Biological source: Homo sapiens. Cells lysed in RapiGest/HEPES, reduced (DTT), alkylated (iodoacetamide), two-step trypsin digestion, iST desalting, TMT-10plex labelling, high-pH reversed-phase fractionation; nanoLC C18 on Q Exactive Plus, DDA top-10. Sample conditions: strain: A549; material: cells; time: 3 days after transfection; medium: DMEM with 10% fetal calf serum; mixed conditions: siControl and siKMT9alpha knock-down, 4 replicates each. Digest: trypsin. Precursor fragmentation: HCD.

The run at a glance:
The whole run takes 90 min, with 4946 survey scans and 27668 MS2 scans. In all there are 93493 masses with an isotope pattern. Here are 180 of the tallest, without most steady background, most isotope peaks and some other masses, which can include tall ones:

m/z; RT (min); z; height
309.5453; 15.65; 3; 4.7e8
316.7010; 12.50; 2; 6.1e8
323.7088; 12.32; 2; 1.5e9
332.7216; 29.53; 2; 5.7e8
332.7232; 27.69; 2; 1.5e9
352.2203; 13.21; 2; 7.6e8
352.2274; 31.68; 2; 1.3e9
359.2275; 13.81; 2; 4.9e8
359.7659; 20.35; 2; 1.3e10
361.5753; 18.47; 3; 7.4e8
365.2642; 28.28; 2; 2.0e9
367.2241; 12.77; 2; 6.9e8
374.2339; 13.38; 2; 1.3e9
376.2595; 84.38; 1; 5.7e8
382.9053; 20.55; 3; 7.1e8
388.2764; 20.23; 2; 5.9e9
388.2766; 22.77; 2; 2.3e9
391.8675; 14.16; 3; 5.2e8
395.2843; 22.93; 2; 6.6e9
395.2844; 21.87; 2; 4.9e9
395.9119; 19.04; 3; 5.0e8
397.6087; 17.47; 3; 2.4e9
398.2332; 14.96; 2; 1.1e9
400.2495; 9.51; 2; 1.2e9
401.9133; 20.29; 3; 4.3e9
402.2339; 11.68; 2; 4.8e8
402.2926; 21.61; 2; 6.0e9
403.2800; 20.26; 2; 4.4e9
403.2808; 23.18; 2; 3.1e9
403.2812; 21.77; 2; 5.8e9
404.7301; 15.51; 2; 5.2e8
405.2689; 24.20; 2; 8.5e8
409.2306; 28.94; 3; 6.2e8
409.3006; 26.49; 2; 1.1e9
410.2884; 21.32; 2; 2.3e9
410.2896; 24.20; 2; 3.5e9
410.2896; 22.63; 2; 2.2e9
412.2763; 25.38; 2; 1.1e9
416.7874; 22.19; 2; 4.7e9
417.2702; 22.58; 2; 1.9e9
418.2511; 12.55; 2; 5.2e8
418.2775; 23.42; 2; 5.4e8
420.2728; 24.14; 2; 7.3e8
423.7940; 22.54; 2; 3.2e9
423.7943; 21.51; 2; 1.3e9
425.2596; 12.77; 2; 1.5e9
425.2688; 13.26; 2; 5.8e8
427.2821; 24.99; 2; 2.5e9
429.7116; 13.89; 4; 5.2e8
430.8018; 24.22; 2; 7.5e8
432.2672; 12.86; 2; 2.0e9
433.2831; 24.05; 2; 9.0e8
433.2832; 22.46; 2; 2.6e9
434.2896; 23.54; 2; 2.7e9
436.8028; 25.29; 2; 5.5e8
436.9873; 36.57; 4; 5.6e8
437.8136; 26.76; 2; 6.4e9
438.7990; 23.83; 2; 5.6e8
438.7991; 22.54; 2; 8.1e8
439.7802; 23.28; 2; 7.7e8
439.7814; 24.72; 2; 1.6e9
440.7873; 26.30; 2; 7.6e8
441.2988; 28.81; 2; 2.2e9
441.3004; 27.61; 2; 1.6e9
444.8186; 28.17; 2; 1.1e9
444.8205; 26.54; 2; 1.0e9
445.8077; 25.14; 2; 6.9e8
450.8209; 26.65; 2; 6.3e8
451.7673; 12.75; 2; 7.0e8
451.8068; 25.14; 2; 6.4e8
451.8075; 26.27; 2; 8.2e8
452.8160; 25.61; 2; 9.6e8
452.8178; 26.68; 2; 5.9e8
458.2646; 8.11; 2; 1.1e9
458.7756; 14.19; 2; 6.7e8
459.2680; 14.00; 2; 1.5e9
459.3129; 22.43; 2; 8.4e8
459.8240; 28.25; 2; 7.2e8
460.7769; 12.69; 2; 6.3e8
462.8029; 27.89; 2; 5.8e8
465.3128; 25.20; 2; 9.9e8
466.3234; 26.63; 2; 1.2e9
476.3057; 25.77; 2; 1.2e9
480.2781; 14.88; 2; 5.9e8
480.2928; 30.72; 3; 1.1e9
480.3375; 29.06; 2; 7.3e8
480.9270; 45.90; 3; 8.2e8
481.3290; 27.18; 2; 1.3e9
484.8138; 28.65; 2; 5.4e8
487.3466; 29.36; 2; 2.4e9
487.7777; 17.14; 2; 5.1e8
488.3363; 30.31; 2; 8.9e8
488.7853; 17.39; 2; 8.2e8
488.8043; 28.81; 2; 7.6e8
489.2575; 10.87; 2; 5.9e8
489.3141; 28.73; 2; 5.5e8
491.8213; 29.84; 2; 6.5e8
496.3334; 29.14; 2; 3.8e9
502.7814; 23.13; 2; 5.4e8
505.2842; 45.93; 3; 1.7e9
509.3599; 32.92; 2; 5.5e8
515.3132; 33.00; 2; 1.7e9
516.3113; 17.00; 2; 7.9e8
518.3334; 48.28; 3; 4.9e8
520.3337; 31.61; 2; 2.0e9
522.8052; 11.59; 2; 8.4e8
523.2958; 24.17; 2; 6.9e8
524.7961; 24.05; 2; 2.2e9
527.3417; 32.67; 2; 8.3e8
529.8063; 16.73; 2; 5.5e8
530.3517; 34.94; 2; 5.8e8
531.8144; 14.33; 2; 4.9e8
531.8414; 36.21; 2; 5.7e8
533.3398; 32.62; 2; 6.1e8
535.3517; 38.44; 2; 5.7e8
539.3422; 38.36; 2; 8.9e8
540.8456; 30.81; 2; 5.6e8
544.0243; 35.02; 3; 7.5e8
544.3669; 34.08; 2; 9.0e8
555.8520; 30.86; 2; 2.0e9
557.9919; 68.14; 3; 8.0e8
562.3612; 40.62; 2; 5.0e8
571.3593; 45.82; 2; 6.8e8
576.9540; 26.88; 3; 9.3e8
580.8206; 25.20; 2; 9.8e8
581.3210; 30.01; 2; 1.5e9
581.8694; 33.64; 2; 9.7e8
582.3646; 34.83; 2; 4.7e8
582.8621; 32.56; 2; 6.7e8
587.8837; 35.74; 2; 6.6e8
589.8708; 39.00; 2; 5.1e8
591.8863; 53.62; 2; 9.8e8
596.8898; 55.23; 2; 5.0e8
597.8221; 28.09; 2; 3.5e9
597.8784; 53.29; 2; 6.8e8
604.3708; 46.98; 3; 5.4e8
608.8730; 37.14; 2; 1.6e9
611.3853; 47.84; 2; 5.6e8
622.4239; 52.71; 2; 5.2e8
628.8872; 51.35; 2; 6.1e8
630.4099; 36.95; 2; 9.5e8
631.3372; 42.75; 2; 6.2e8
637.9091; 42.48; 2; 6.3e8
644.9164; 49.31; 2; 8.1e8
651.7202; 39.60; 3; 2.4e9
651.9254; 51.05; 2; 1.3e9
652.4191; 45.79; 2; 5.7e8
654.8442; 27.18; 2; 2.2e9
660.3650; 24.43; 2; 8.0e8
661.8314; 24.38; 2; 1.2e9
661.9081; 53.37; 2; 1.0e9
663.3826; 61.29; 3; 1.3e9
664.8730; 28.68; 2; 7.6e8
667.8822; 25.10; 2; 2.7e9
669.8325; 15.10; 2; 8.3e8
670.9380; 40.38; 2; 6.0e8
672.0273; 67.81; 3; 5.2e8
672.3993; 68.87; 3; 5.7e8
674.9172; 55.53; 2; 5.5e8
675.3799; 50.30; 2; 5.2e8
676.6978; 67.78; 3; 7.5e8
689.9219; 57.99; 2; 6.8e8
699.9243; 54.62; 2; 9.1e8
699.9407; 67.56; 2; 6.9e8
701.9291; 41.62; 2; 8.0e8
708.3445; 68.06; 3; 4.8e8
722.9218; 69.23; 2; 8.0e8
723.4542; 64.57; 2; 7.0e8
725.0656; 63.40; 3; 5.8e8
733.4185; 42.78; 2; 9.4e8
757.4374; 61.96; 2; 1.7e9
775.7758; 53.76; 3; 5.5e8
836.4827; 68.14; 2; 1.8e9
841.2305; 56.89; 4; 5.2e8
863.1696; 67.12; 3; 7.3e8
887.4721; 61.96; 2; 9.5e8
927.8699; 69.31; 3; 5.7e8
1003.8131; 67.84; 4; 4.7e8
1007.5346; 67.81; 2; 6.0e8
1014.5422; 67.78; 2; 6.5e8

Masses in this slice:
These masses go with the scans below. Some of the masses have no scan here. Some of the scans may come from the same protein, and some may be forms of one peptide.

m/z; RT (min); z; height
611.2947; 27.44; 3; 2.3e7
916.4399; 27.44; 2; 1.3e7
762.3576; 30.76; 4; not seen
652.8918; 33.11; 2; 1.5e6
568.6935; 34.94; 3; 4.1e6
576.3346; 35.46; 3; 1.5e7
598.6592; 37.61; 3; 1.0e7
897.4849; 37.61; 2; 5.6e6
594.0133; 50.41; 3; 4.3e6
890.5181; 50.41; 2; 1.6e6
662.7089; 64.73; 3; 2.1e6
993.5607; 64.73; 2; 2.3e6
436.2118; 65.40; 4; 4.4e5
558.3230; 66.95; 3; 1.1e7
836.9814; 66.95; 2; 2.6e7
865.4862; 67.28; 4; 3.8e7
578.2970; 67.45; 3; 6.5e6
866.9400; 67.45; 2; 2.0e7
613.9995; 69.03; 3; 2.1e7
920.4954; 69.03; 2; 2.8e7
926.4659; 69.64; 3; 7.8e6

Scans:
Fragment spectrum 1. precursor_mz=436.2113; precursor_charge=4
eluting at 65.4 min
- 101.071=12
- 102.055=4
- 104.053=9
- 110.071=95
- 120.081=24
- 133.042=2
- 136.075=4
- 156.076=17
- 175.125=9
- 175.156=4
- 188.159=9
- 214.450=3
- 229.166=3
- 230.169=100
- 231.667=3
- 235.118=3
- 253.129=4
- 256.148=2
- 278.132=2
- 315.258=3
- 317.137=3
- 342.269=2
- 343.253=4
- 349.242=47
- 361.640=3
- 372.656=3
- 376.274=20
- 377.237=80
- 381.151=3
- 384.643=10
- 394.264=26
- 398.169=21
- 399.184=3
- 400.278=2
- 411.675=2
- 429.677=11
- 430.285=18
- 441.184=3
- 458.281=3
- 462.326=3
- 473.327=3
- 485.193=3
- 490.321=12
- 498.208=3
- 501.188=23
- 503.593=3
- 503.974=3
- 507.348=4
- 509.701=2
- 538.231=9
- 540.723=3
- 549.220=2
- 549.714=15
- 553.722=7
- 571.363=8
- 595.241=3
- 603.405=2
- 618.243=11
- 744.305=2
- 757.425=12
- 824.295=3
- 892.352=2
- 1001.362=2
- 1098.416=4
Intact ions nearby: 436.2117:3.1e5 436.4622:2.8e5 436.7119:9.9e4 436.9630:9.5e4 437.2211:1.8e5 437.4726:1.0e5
Rank 1: unidentified

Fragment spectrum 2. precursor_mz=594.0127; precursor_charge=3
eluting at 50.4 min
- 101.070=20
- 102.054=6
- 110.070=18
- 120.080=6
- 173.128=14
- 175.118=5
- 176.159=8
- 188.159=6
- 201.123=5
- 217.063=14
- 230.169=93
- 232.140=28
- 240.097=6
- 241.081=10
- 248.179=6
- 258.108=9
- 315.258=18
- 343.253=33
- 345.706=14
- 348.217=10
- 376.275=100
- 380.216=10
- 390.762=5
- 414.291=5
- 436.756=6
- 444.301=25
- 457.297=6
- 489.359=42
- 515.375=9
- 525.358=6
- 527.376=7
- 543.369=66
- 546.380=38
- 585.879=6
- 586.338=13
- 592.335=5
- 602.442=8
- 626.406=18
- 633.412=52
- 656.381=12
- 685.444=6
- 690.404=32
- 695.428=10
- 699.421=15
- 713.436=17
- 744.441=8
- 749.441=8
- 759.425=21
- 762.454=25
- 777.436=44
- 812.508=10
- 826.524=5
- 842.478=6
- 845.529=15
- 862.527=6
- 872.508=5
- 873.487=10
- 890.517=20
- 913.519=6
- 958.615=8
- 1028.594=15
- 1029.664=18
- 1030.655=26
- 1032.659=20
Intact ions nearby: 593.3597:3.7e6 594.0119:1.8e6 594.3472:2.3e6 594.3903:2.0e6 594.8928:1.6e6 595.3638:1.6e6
Rank 1: [TMT6plex]-LTVM[Oxidation]SLQESGLK[TMT6plex] (99%)
Fragment annotation:
- 101.07: Q immonium
- 102.05: E immonium
- 173.13: int(TV-CO)
- 201.12: int(TV)
- 230.17: cleaved tag
- 240.10: int(QE-H2O)
- 258.11: int(QE)
- 315.26: a(1)
- 343.25: b(1)
- 376.28: y(1)
- 436.76: y(6)-H2O²⁺
- 444.30: b(2)
- 489.36: y(2)
- 515.38: a(3)
- 525.36: b(3)-H2O
- 543.37: b(3)
- 546.38: y(3)
- 626.41: b(4)-CH4SO
- 633.41: y(4)
- 690.40: b(4)
- 713.44: b(5)-CH4SO
- 744.44: y(5)-H2O
- 749.44: a(5)
- 759.43: b(5)-H2O
- 762.45: y(5)
- 777.44: b(5)
- 826.52: b(6)-CH4SO
- 862.53: a(6)
- 872.51: b(6)-H2O
- 873.49: y(6)-NH3
- 890.52: b(6)

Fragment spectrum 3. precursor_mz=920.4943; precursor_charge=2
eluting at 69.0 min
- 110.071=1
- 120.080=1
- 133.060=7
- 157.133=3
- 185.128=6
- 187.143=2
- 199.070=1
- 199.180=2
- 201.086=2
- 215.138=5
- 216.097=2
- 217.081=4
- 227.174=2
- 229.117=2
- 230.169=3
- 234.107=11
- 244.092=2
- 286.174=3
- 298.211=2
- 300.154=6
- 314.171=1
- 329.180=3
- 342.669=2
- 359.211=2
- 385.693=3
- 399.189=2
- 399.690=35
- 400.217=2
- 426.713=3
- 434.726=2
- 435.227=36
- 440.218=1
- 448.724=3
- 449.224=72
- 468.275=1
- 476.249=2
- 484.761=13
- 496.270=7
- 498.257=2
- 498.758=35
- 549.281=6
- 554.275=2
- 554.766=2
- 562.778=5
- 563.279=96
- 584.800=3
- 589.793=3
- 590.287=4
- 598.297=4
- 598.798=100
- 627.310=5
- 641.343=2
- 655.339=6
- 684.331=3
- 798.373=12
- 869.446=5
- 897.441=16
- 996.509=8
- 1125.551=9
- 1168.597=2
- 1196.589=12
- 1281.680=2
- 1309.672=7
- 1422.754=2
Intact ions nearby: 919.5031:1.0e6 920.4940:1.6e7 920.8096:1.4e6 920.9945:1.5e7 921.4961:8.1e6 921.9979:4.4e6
Rank 1: [TMT6plex]-EHMGNVVEALIALTN (99%)
Fragment annotation:
- 110.07: H immonium
- 133.06: y(1)
- 157.13: int(AL-CO)
- 185.13: int(AL)
- 187.14: int(LT-CO)
- 199.18: int(LI-CO)
- 201.09: int(EA)
- 215.14: int(LT)
- 216.10: y(2)-H2O
- 217.08: y(2)-NH3
- 227.17: int(LI)
- 229.12: int(VE)
- 230.17: cleaved tag
- 234.11: y(2)
- 286.17: int(ALT)
- 298.21: int(ALI)
- 300.15: int(VEA)
- 314.17: int(EAL)
- 329.18: y(3)-H2O
- 359.21: b(1)
- 400.22: y(4)-H2O
- 468.28: a(2)
- 496.27: b(2)
- 498.76: b(7)²⁺
- 554.28: b(8)-H2O²⁺
- 554.77: b(8)-NH3²⁺
- 563.28: b(8)²⁺
- 589.79: b(9)-H2O²⁺
- 590.29: b(9)-NH3²⁺
- 598.80: b(9)²⁺
- 627.31: b(3)
- 655.34: b(10)²⁺
- 684.33: b(4)
- 798.37: b(5)
- 869.45: a(6)
- 897.44: b(6)
- 996.51: b(7)
- 1125.55: b(8)
- 1168.60: a(9)
- 1196.59: b(9)
- 1281.68: a(10)
- 1309.67: b(10)
- 1422.75: b(11)

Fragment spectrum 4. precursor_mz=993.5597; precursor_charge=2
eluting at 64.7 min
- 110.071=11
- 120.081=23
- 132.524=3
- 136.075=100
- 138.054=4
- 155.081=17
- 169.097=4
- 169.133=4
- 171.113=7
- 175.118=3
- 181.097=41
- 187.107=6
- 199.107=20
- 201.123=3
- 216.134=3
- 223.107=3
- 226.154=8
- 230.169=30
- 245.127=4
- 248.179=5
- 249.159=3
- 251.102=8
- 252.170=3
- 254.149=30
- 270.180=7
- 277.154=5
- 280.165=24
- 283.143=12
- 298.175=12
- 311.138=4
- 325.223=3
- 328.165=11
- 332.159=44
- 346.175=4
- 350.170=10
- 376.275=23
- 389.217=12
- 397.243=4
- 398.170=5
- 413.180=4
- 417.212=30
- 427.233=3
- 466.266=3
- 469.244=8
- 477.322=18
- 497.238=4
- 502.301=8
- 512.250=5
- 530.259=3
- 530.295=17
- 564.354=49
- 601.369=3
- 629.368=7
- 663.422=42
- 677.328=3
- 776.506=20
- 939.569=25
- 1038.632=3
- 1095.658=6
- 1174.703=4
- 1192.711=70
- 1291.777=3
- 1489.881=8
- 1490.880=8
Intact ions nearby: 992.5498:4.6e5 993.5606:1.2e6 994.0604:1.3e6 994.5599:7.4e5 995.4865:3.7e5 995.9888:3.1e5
Rank 1: VSYFPTVPGVYIVSTK[TMT6plex] (99%)
Fragment annotation:
- 120.08: F immonium
- 136.08: Y immonium
- 155.08: int(PG)
- 169.10: b(2)-H2O
- 171.11: int(PT-CO)
- 181.10: int(PT-H2O)
- 187.11: b(2)
- 199.11: int(PT)
- 201.12: int(TV)
- 223.11: int(SY-CO)
- 230.17: cleaved tag
- 245.13: int(FP)
- 249.16: int(YI-CO)
- 251.10: int(SY)
- 254.15: int(VPG)
- 277.15: int(YI)
- 280.17: int(PTV-H2O)
- 283.14: int(YF-CO)
- 298.18: int(PTV)
- 311.14: int(YF)
- 328.17: int(FPT-H2O)
- 332.16: b(3)-H2O
- 346.18: int(FPT)
- 350.17: b(3)
- 376.28: y(1)
- 398.17: int(SYF)
- 417.21: int(PGVY)
- 469.24: a(4)
- 477.32: y(2)
- 497.24: b(4)
- 530.30: int(PGVYI)
- 564.35: y(3)
- 629.37: int(PGVYIV)
- 663.42: y(4)
- 677.33: b(6)-H2O
- 776.51: y(5)
- 939.57: y(6)
- 1038.63: y(7)
- 1095.66: y(8)
- 1174.70: y(9)-H2O
- 1192.71: y(9)
- 1291.78: y(10)
- 1489.88: y(12)
- 1490.88: y(12) iso1

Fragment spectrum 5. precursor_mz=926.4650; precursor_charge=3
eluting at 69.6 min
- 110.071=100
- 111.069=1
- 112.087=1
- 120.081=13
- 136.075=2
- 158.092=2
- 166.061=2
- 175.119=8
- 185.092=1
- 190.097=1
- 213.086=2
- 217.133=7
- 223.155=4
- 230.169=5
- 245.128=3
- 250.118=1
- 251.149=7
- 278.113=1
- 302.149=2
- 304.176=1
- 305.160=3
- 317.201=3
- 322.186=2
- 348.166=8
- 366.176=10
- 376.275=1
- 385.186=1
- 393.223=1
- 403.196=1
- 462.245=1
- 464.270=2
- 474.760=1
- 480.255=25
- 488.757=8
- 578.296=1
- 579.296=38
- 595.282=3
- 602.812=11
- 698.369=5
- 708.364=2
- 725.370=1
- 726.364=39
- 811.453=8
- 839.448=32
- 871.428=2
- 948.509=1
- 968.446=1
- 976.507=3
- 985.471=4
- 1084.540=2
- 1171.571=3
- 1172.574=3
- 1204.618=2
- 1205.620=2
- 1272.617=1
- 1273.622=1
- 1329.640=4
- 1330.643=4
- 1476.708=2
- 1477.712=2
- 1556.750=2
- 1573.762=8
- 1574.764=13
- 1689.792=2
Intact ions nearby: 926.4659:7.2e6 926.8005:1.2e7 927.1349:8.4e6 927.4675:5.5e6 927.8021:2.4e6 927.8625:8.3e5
Rank 1: [TMT6plex]-SFDFIHLDPFGTSVNYLDSAFR (99%)
Fragment annotation:
- 110.07: H immonium
- 112.09: R-NH3 immonium
- 120.08: F immonium
- 136.08: Y immonium
- 158.09: y(1)-NH3
- 175.12: y(1)
- 185.09: int(DP-CO)
- 213.09: int(DP)
- 217.13: int(PF-CO)
- 223.16: int(IH-CO)
- 230.17: cleaved tag
- 245.13: int(PF)
- 250.12: int(NY-CO)
- 251.15: int(IH)
- 278.11: int(NY)
- 302.15: int(PFG)
- 304.18: y(2)-H2O
- 305.16: y(2)-NH3
- 317.20: b(1)
- 322.19: y(2)
- 366.18: int(HLD)
- 393.22: y(3)
- 403.20: int(PFGT)
- 462.25: y(4)-H2O
- 464.27: b(2)
- 480.26: y(4)
- 488.76: b(6)²⁺
- 579.30: b(3)
- 595.28: y(5)
- 602.81: b(8)²⁺
- 698.37: a(4)
- 708.36: y(6)
- 726.36: b(4)
- 811.45: a(5)
- 839.45: b(5)
- 871.43: y(7)
- 948.51: a(6)
- 968.45: y(8)-NH3
- 976.51: b(6)
- 985.47: y(8)
- 1084.54: y(9)
- 1171.57: y(10)
- 1172.57: y(10) iso1
- 1204.62: b(8)
- 1205.62: b(8) iso1
- 1272.62: y(11)
- 1273.62: y(11) iso1
- 1329.64: y(12)
- 1330.64: y(12) iso1
- 1476.71: y(13)
- 1477.71: y(13) iso1
- 1573.76: y(14)
- 1574.76: y(14) iso1

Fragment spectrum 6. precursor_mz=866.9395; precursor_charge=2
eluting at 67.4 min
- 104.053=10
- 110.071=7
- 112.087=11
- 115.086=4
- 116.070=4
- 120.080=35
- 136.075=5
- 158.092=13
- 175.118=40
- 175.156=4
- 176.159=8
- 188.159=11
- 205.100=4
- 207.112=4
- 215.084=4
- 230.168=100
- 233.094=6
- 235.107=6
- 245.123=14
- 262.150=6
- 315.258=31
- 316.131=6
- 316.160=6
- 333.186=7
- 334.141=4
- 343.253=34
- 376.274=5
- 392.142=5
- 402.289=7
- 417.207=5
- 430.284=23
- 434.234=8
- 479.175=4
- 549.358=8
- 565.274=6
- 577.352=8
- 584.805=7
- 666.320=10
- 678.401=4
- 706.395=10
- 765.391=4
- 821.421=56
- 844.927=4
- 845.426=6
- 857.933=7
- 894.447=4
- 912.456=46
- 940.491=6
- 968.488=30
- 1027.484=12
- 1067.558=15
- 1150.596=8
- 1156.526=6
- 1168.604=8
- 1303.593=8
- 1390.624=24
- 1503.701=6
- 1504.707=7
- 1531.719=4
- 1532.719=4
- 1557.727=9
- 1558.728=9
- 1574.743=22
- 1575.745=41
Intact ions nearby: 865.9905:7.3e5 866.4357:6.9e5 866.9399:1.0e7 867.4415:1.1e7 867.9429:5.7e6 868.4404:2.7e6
Rank 1: [TMT6plex]-LSFEDFVTMTASR (99%)
Fragment annotation:
- 104.05: M immonium
- 112.09: R-NH3 immonium
- 120.08: F immonium
- 158.09: y(1)-NH3
- 175.12: y(1)
- 205.10: int(TM-CO)
- 207.11: int(SF-CO)
- 215.08: int(TM-H2O)
- 230.17: cleaved tag
- 233.09: int(TM)
- 235.11: int(SF)
- 245.12: y(2)-NH3
- 262.15: y(2)
- 315.26: a(1)
- 316.13: int(TMT-H2O)
- 316.16: y(3)-NH3
- 333.19: y(3)
- 334.14: int(TMT)
- 343.25: b(1)
- 392.14: int(FED)
- 402.29: a(2)
- 417.21: y(4)-NH3
- 430.28: b(2)
- 434.23: y(4)
- 479.18: int(SFED)
- 549.36: a(3)
- 565.27: y(5)
- 577.35: b(3)
- 666.32: y(6)
- 678.40: a(4)
- 706.40: b(4)
- 765.39: y(7)
- 821.42: b(5)
- 857.93: precursor-H2O²⁺
- 894.45: y(8)-H2O
- 912.46: y(8)
- 940.49: a(6)
- 968.49: b(6)
- 1027.48: y(9)
- 1067.56: b(7)
- 1150.60: b(8)-H2O
- 1156.53: y(10)
- 1168.60: b(8)
- 1303.59: y(11)
- 1390.62: y(12)

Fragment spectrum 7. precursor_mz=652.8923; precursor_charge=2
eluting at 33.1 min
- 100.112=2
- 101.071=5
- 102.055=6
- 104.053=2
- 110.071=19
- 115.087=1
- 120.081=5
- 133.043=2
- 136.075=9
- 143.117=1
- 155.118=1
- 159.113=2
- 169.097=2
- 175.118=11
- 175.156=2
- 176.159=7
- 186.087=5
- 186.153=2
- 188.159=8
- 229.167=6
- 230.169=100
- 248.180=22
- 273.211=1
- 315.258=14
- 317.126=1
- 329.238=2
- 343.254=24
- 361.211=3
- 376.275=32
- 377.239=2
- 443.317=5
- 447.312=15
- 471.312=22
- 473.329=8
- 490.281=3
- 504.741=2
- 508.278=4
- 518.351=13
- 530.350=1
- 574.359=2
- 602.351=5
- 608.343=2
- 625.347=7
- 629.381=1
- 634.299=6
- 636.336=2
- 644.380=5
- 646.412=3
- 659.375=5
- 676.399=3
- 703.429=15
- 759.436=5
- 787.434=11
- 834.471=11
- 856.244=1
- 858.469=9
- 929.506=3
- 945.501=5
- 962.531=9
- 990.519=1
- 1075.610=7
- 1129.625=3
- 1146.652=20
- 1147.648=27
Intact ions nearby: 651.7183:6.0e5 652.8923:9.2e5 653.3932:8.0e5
Rank 1: [TMT6plex]-LQMGQAAK[TMT6plex] (99%)
Fragment annotation:
- 101.07: Q immonium
- 104.05: M immonium
- 230.17: cleaved tag
- 315.26: a(1)
- 317.13: int(QMG)
- 343.25: b(1)
- 376.28: y(1)
- 443.32: a(2)
- 447.31: y(2)
- 471.31: b(2)
- 518.35: y(3)
- 574.36: a(3)
- 602.35: b(3)
- 629.38: y(4)-NH3
- 644.38: precursor-NH3²⁺
- 646.41: y(4)
- 659.38: b(4)
- 703.43: y(5)
- 759.44: a(5)
- 787.43: b(5)
- 834.47: y(6)
- 858.47: b(6)
- 929.51: b(7)
- 945.50: y(7)-NH3
- 962.53: y(7)

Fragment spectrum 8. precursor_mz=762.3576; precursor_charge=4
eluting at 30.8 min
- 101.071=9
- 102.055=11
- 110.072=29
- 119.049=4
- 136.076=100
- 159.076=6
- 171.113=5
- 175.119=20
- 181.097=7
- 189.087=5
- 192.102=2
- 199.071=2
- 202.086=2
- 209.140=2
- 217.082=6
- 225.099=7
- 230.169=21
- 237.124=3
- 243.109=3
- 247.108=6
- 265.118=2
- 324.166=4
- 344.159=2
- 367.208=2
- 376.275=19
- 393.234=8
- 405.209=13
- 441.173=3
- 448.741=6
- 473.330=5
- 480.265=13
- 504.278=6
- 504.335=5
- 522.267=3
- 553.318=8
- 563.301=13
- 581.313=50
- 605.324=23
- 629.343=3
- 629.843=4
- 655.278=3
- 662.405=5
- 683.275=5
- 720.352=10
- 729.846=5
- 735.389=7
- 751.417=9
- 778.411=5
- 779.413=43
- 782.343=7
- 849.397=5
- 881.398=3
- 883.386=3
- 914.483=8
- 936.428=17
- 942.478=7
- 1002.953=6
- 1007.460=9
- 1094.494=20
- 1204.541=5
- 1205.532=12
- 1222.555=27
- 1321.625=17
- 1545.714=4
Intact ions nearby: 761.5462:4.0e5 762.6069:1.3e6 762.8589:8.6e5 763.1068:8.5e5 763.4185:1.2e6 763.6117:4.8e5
Rank 1: [TMT6plex]-YSTPTYTGGQSESHVQSASEDTVTER (99%)
Fragment annotation:
- 101.07: Q immonium
- 102.06: E immonium
- 110.07: H immonium
- 136.08: Y immonium
- 159.08: int(TG)
- 175.12: y(1)
- 189.09: int(ST)
- 199.07: int(SE-H2O)
- 217.08: int(SE)
- 225.10: int(SH)
- 230.17: cleaved tag
- 237.12: int(TY-CO)
- 243.11: int(GGQ)
- 247.11: int(TY-H2O)
- 265.12: int(TY)
- 324.17: int(SHV)
- 344.16: int(TGGQ)
- 393.23: b(1)
- 405.21: y(3)
- 441.17: int(SESH)
- 480.27: b(2)
- 504.28: y(4)
- 553.32: a(3)
- 563.30: b(3)-H2O
- 581.31: b(3)
- 605.32: y(5)
- 720.35: y(6)
- 729.85: y(13)²⁺
- 751.42: a(5)
- 779.41: b(5)
- 849.40: y(7)
- 881.40: y(16)²⁺
- 914.48: a(6)
- 936.43: y(8)
- 942.48: b(6)
- 1007.46: y(9)
- 1094.49: y(10)
- 1204.54: y(11)-H2O
- 1205.53: y(11)-NH3
- 1222.56: y(11)
- 1321.63: y(12)
- 1545.71: y(14)

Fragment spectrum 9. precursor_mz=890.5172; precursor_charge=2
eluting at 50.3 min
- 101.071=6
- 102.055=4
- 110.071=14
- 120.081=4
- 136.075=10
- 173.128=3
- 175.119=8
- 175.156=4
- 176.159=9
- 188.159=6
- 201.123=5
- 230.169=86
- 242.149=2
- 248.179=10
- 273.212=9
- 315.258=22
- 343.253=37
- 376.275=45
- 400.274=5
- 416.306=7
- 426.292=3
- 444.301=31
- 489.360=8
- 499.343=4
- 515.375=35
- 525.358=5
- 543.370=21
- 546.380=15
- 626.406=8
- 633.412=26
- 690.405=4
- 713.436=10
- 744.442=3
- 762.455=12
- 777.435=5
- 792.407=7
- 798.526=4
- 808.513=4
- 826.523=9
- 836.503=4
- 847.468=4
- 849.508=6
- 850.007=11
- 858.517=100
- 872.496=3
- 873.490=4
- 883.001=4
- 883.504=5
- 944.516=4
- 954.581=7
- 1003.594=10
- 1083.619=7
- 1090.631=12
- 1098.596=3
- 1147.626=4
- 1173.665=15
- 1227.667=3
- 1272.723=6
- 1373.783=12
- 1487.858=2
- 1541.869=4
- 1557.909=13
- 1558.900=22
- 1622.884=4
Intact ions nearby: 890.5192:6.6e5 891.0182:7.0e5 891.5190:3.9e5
Same neutral mass as scan 2, at another charge and at about the same time. Recurring here: that scan's b(3), b(4), b(5), y(1), y(2), y(3), y(4) and y(5).
Rank 1: [TMT6plex]-LTVM[Oxidation]SLQESGLK[TMT6plex] (99%)
Fragment annotation:
- 101.07: Q immonium
- 102.06: E immonium
- 173.13: int(TV-CO)
- 201.12: int(TV)
- 230.17: cleaved tag
- 242.15: int(LQ)
- 315.26: a(1)
- 343.25: b(1)
- 376.28: y(1)
- 416.31: a(2)
- 426.29: b(2)-H2O
- 444.30: b(2)
- 489.36: y(2)
- 515.38: a(3)
- 525.36: b(3)-H2O
- 543.37: b(3)
- 546.38: y(3)
- 626.41: b(4)-CH4SO
- 633.41: y(4)
- 690.41: b(4)
- 713.44: b(5)-CH4SO
- 744.44: y(5)-H2O
- 762.46: y(5)
- 777.44: b(5)
- 826.52: b(6)-CH4SO
- 858.52: precursor-CH4SO²⁺
- 873.49: y(6)-NH3
- 954.58: b(7)-CH4SO
- 1003.59: y(7)
- 1083.62: b(8)-CH4SO
- 1090.63: y(8)
- 1147.63: b(8)
- 1173.67: y(9)-CH4SO
- 1373.78: y(11)-CH4SO

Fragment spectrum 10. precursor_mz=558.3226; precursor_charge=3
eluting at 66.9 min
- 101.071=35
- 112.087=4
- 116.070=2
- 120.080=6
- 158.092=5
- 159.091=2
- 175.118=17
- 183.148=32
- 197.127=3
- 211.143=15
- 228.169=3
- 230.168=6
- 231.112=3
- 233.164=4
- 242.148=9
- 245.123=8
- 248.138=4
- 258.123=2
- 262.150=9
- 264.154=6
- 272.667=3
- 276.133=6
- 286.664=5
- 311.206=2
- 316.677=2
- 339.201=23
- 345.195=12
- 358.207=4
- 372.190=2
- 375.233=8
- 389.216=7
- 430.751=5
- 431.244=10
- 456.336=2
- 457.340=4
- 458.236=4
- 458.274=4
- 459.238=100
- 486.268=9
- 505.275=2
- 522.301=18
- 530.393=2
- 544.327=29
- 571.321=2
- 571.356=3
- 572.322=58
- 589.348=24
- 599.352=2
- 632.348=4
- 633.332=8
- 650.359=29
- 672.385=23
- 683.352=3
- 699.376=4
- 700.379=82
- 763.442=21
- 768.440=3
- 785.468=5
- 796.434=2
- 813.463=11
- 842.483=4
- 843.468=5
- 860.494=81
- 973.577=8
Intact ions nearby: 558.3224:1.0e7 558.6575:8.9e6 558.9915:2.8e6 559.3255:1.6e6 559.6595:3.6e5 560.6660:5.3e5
Rank 1: [TMT6plex]-DNLQLPLQFLSR (99%)
Fragment annotation:
- 101.07: Q immonium
- 112.09: R-NH3 immonium
- 120.08: F immonium
- 158.09: y(1)-NH3
- 175.12: y(1)
- 183.15: int(LP-CO)
- 211.14: int(LP)
- 230.17: cleaved tag
- 242.15: int(LQ)
- 245.12: y(2)-NH3
- 248.14: int(QF-CO)
- 262.15: y(2)
- 276.13: int(QF)
- 316.68: y(5)-H2O²⁺
- 339.20: int(QLP)
- 345.20: b(1)
- 358.21: y(3)-NH3
- 375.23: y(3)
- 389.22: int(LQF)
- 430.75: y(7)²⁺
- 431.24: a(2)
- 459.24: b(2)
- 486.27: int(PLQF)
- 505.28: y(4)-NH3
- 522.30: y(4)
- 544.33: a(3)
- 572.32: b(3)
- 599.35: y(10)-NH3²⁺
- 632.35: y(5)-H2O
- 633.33: y(5)-NH3
- 650.36: y(5)
- 672.39: a(4)
- 683.35: b(4)-NH3
- 700.38: b(4)
- 763.44: y(6)
- 785.47: a(5)
- 796.43: b(5)-NH3
- 813.46: b(5)
- 842.48: y(7)-H2O
- 843.47: y(7)-NH3
- 860.49: y(7)
- 973.58: y(8)

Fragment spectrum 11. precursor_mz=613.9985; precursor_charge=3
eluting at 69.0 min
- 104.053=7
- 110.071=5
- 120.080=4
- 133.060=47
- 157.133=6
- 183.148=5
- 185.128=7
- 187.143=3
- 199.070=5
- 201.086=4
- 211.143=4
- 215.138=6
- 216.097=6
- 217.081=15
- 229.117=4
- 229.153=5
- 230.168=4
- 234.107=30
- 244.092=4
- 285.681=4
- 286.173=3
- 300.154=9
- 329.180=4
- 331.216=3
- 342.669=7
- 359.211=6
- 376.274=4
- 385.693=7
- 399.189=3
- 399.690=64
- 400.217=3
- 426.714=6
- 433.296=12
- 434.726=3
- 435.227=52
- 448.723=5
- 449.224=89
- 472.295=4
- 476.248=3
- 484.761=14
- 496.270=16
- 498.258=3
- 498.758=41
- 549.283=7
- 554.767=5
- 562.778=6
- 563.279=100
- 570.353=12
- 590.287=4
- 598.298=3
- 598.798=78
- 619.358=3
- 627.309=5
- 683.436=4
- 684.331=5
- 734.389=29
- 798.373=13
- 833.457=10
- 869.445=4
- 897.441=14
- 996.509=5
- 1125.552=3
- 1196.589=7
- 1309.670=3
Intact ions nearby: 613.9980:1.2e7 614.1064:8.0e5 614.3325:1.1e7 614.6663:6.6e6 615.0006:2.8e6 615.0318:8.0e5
The same neutral mass as scan 3, in a different charge state and at about the same time. Shared peaks include scan 3's b(7)²⁺, b(8), b(8)²⁺, b(9), b(9)²⁺, b(10), y(1) and y(2).
Rank 1: [TMT6plex]-EHMGNVVEALIALTN (99%)
Fragment annotation:
- 104.05: M immonium
- 110.07: H immonium
- 133.06: y(1)
- 157.13: int(AL-CO)
- 185.13: int(AL)
- 187.14: int(LT-CO)
- 201.09: int(EA)
- 215.14: int(LT)
- 216.10: y(2)-H2O
- 217.08: y(2)-NH3
- 229.12: int(VE)
- 230.17: cleaved tag
- 234.11: y(2)
- 286.17: int(ALT)
- 300.15: int(VEA)
- 329.18: y(3)-H2O
- 331.22: a(1)
- 342.67: b(4)²⁺
- 359.21: b(1)
- 399.69: b(5)²⁺
- 400.22: y(4)-H2O
- 449.22: b(6)²⁺
- 496.27: b(2)
- 498.76: b(7)²⁺
- 554.77: b(8)-NH3²⁺
- 563.28: b(8)²⁺
- 590.29: b(9)-NH3²⁺
- 598.80: b(9)²⁺
- 627.31: b(3)
- 684.33: b(4)
- 798.37: b(5)
- 869.45: a(6)
- 897.44: b(6)
- 996.51: b(7)
- 1125.55: b(8)
- 1196.59: b(9)
- 1309.67: b(10)

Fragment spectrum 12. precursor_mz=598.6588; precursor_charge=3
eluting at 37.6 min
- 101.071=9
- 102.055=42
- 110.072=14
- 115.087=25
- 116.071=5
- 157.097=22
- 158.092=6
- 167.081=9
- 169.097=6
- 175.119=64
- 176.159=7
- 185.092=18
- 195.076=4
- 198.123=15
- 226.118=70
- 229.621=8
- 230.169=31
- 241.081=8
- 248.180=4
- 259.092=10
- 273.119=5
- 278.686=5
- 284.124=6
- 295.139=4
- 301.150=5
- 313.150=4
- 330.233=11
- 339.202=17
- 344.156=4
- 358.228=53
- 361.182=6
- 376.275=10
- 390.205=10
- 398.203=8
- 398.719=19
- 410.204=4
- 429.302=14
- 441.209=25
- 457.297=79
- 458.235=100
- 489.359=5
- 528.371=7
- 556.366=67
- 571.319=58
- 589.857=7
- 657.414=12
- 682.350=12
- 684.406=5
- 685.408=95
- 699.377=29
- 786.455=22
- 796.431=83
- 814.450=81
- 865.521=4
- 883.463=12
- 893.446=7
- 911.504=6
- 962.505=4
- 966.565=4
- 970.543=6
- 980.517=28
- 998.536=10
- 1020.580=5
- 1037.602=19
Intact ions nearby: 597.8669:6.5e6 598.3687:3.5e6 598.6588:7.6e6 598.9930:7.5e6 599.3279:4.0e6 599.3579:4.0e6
Rank 1: [TMT6plex]-QVVEEPSPQLPADR (99%)
Fragment annotation:
- 101.07: Q immonium
- 102.06: E immonium
- 157.10: int(PS-CO)
- 158.09: y(1)-NH3
- 167.08: int(PS-H2O)
- 169.10: int(PA)
- 175.12: y(1)
- 185.09: int(PS)
- 198.12: int(PQ-CO)
- 226.12: int(PQ)
- 229.62: y(4)²⁺
- 230.17: cleaved tag
- 241.08: int(EE-H2O)
- 259.09: int(EE)
- 273.12: y(2)-NH3
- 284.12: int(PAD)
- 295.14: int(SPQ-H2O)
- 313.15: int(SPQ)
- 330.23: a(1)
- 339.20: int(PQL)
- 344.16: y(3)-NH3
- 358.23: b(1)
- 361.18: y(3)
- 390.21: y(7)-NH3²⁺
- 398.72: y(7)²⁺
- 410.20: int(PSPQ)
- 429.30: a(2)
- 441.21: y(4)-NH3
- 457.30: b(2)
- 458.24: y(4)
- 528.37: a(3)
- 556.37: b(3)
- 571.32: y(5)
- 657.41: a(4)
- 682.35: y(6)-NH3
- 685.41: b(4)
- 699.38: y(6)
- 786.46: a(5)
- 796.43: y(7)
- 814.45: b(5)
- 883.46: y(8)
- 911.50: b(6)
- 962.51: y(9)-H2O
- 970.54: a(7)
- 980.52: y(9)
- 998.54: b(7)

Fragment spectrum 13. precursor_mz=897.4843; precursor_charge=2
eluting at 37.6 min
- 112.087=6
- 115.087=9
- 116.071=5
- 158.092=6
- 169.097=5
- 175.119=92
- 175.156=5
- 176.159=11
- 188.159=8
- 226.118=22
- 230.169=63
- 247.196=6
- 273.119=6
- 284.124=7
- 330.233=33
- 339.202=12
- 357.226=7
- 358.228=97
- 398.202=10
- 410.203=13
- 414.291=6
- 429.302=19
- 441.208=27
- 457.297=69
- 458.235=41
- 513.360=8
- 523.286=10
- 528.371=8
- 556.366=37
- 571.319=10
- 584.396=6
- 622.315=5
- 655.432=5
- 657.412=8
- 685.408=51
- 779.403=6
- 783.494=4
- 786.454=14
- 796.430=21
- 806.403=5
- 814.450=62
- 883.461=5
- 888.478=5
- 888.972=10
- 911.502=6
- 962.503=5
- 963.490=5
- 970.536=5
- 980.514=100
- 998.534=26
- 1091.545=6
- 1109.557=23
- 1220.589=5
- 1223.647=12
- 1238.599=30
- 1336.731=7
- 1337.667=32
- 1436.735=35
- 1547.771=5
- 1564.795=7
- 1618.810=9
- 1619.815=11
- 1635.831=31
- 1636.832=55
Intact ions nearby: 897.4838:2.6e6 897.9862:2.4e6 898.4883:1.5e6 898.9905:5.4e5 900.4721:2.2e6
Same neutral mass as scan 12, at another charge and at about the same time. Shared peaks include that scan's b(6), b(7), y(1), y(4), y(5), y(7), y(8) and y(9).
Rank 1: [TMT6plex]-QVVEEPSPQLPADR (99%)
Fragment annotation:
- 112.09: R-NH3 immonium
- 158.09: y(1)-NH3
- 169.10: int(PA)
- 175.12: y(1)
- 226.12: int(PQ)
- 230.17: cleaved tag
- 273.12: y(2)-NH3
- 284.12: int(PAD)
- 330.23: a(1)
- 339.20: int(PQL)
- 358.23: b(1)
- 410.20: int(PSPQ)
- 429.30: a(2)
- 441.21: y(4)-NH3
- 457.30: b(2)
- 458.24: y(4)
- 523.29: int(PSPQL)
- 528.37: a(3)
- 556.37: b(3)
- 571.32: y(5)
- 622.32: int(PQLPAD)
- 657.41: a(4)
- 685.41: b(4)
- 779.40: y(7)-NH3
- 786.45: a(5)
- 796.43: y(7)
- 814.45: b(5)
- 883.46: y(8)
- 888.48: precursor-H2O²⁺
- 888.97: precursor-NH3²⁺
- 911.50: b(6)
- 962.50: y(9)-H2O
- 963.49: y(9)-NH3
- 970.54: a(7)
- 980.51: y(9)
- 998.53: b(7)
- 1091.55: y(10)-H2O
- 1109.56: y(10)
- 1220.59: y(11)-H2O
- 1223.65: b(9)
- 1238.60: y(11)
- 1336.73: b(10)
- 1337.67: y(12)
- 1436.74: y(13)

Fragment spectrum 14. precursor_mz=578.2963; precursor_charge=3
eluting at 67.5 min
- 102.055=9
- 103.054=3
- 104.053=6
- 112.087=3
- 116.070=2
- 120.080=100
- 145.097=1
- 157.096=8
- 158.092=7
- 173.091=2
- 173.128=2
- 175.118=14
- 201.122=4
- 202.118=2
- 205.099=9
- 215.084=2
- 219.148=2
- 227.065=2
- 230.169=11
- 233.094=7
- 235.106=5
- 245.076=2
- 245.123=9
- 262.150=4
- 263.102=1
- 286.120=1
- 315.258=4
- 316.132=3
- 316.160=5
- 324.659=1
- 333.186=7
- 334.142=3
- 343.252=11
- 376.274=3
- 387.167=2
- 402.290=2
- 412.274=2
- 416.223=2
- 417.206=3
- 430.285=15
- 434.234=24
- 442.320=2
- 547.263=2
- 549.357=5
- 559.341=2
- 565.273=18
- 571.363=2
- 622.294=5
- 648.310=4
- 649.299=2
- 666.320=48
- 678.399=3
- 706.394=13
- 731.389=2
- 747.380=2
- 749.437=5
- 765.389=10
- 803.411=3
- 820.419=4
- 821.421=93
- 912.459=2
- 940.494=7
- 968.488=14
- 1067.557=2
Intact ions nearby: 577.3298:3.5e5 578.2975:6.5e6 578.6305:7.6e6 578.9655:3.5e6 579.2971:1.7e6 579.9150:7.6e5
Same neutral mass as scan 6, in a different charge state and at about the same time. Shared peaks include that scan's y(1), y(2), y(3), y(4), y(5), y(6), y(7) and y(8).
Rank 1: [TMT6plex]-LSFEDFVTMTASR (99%)
Fragment annotation:
- 102.06: E immonium
- 104.05: M immonium
- 112.09: R-NH3 immonium
- 120.08: F immonium
- 145.10: int(TA-CO)
- 158.09: y(1)-NH3
- 173.09: int(TA)
- 173.13: int(VT-CO)
- 175.12: y(1)
- 201.12: int(VT)
- 205.10: int(TM-CO)
- 215.08: int(TM-H2O)
- 227.07: int(ED-H2O)
- 230.17: cleaved tag
- 233.09: int(TM)
- 235.11: int(SF)
- 245.08: int(ED)
- 245.12: y(2)-NH3
- 262.15: y(2)
- 263.10: int(DF)
- 315.26: a(1)
- 316.13: int(TMT-H2O)
- 316.16: y(3)-NH3
- 324.66: y(6)-H2O²⁺
- 333.19: y(3)
- 334.14: int(TMT)
- 343.25: b(1)
- 402.29: a(2)
- 412.27: b(2)-H2O
- 416.22: y(4)-H2O
- 417.21: y(4)-NH3
- 430.29: b(2)
- 434.23: y(4)
- 547.26: y(5)-H2O
- 549.36: a(3)
- 559.34: b(3)-H2O
- 565.27: y(5)
- 648.31: y(6)-H2O
- 649.30: y(6)-NH3
- 666.32: y(6)
- 678.40: a(4)
- 706.39: b(4)
- 747.38: y(7)-H2O
- 765.39: y(7)
- 803.41: b(5)-H2O
- 821.42: b(5)
- 912.46: y(8)
- 940.49: a(6)
- 968.49: b(6)
- 1067.56: b(7)

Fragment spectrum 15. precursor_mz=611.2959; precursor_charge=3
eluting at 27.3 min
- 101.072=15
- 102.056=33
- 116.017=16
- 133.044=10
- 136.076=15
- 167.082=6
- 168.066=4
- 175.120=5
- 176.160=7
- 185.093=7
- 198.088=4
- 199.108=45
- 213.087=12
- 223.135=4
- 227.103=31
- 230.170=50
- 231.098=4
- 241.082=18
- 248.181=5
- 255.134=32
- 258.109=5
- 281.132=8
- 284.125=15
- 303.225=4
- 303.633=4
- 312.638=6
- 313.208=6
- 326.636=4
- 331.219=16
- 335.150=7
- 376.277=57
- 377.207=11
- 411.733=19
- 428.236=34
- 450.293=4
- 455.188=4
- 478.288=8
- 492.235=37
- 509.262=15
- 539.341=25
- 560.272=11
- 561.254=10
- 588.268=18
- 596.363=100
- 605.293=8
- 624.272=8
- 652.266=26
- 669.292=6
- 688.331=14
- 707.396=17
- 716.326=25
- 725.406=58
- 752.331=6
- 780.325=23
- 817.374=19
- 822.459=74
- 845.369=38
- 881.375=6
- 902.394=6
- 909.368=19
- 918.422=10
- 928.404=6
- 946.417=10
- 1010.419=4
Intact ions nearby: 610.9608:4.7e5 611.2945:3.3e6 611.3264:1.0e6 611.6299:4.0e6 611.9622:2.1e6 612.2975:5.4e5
Rank 1: [TMT6plex]-M[Oxidation]DC[Carbamidomethyl]QETPEGYK[TMT6plex] (90%)
Fragment annotation:
- 101.07: Q immonium
- 102.06: E immonium
- 133.04: C(cam) immonium
- 136.08: Y immonium
- 199.11: int(TP)
- 213.09: int(ET-H2O)
- 227.10: int(PE)
- 230.17: cleaved tag
- 231.10: int(ET)
- 258.11: int(QE)
- 284.13: int(PEG)
- 376.28: y(1)
- 377.21: b(1)
- 411.73: y(5)²⁺
- 428.24: b(2)-CH4SO
- 492.24: b(2)
- 539.34: y(2)
- 588.27: b(3)-CH4SO
- 596.36: y(3)
- 605.29: precursor-H2O³⁺
- 624.27: a(3)
- 652.27: b(3)
- 707.40: y(4)-H2O
- 716.33: b(4)-CH4SO
- 725.41: y(4)
- 752.33: a(4)
- 780.33: b(4)
- 822.46: y(5)
- 845.37: b(5)-CH4SO
- 881.38: a(5)
- 909.37: b(5)
- 946.42: b(6)-CH4SO
- 1010.42: b(6)

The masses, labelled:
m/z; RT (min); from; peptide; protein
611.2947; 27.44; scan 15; [TMT6plex]-M[Oxidation]DC[Carbamidomethyl]QETPEGYK[TMT6plex]; FLNB
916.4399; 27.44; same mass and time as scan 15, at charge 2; [TMT6plex]-M[Oxidation]DC[Carbamidomethyl]QETPEGYK[TMT6plex]; FLNB
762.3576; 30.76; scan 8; [TMT6plex]-YSTPTYTGGQSESHVQSASEDTVTER; TRMT1L
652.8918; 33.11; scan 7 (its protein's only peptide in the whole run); [TMT6plex]-LQMGQAAK[TMT6plex]; AARS2 (rests on one peptide)
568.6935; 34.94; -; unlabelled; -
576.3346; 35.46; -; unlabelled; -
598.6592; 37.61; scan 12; [TMT6plex]-QVVEEPSPQLPADR; MAP2K3
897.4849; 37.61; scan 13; [TMT6plex]-QVVEEPSPQLPADR; MAP2K3
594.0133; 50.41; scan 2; [TMT6plex]-LTVM[Oxidation]SLQESGLK[TMT6plex]; FLNB
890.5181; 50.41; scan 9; [TMT6plex]-LTVM[Oxidation]SLQESGLK[TMT6plex]; FLNB
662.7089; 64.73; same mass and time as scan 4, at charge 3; VSYFPTVPGVYIVSTK[TMT6plex]; FLNB
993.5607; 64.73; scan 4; VSYFPTVPGVYIVSTK[TMT6plex]; FLNB
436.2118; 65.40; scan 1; unlabelled; -
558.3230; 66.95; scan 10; [TMT6plex]-DNLQLPLQFLSR; NPC1
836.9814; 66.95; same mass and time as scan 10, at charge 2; [TMT6plex]-DNLQLPLQFLSR; NPC1
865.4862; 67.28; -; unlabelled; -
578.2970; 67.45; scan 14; [TMT6plex]-LSFEDFVTMTASR; PEF1
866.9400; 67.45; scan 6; [TMT6plex]-LSFEDFVTMTASR; PEF1
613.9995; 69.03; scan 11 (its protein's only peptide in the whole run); [TMT6plex]-EHMGNVVEALIALTN; HYPK (rests on one peptide)
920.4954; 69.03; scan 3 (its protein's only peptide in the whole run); [TMT6plex]-EHMGNVVEALIALTN; HYPK (rests on one peptide)
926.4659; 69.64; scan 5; [TMT6plex]-SFDFIHLDPFGTSVNYLDSAFR; TRMT1L

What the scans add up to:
- Scans 2, 4, 9 and 15: 3 peptides of Filamin-B (FLNB, O75369). These scans cover residues 2059-2074, 2290-2301 and 2429-2439 of its 2602 residues.
- Scans 5 and 8: 2 peptides of tRNA (guanine(27)-N(2))-dimethyltransferase (TRMT1L, Q7Z2T5). These scans cover residues 366-387 and 691-716 of its 733 residues.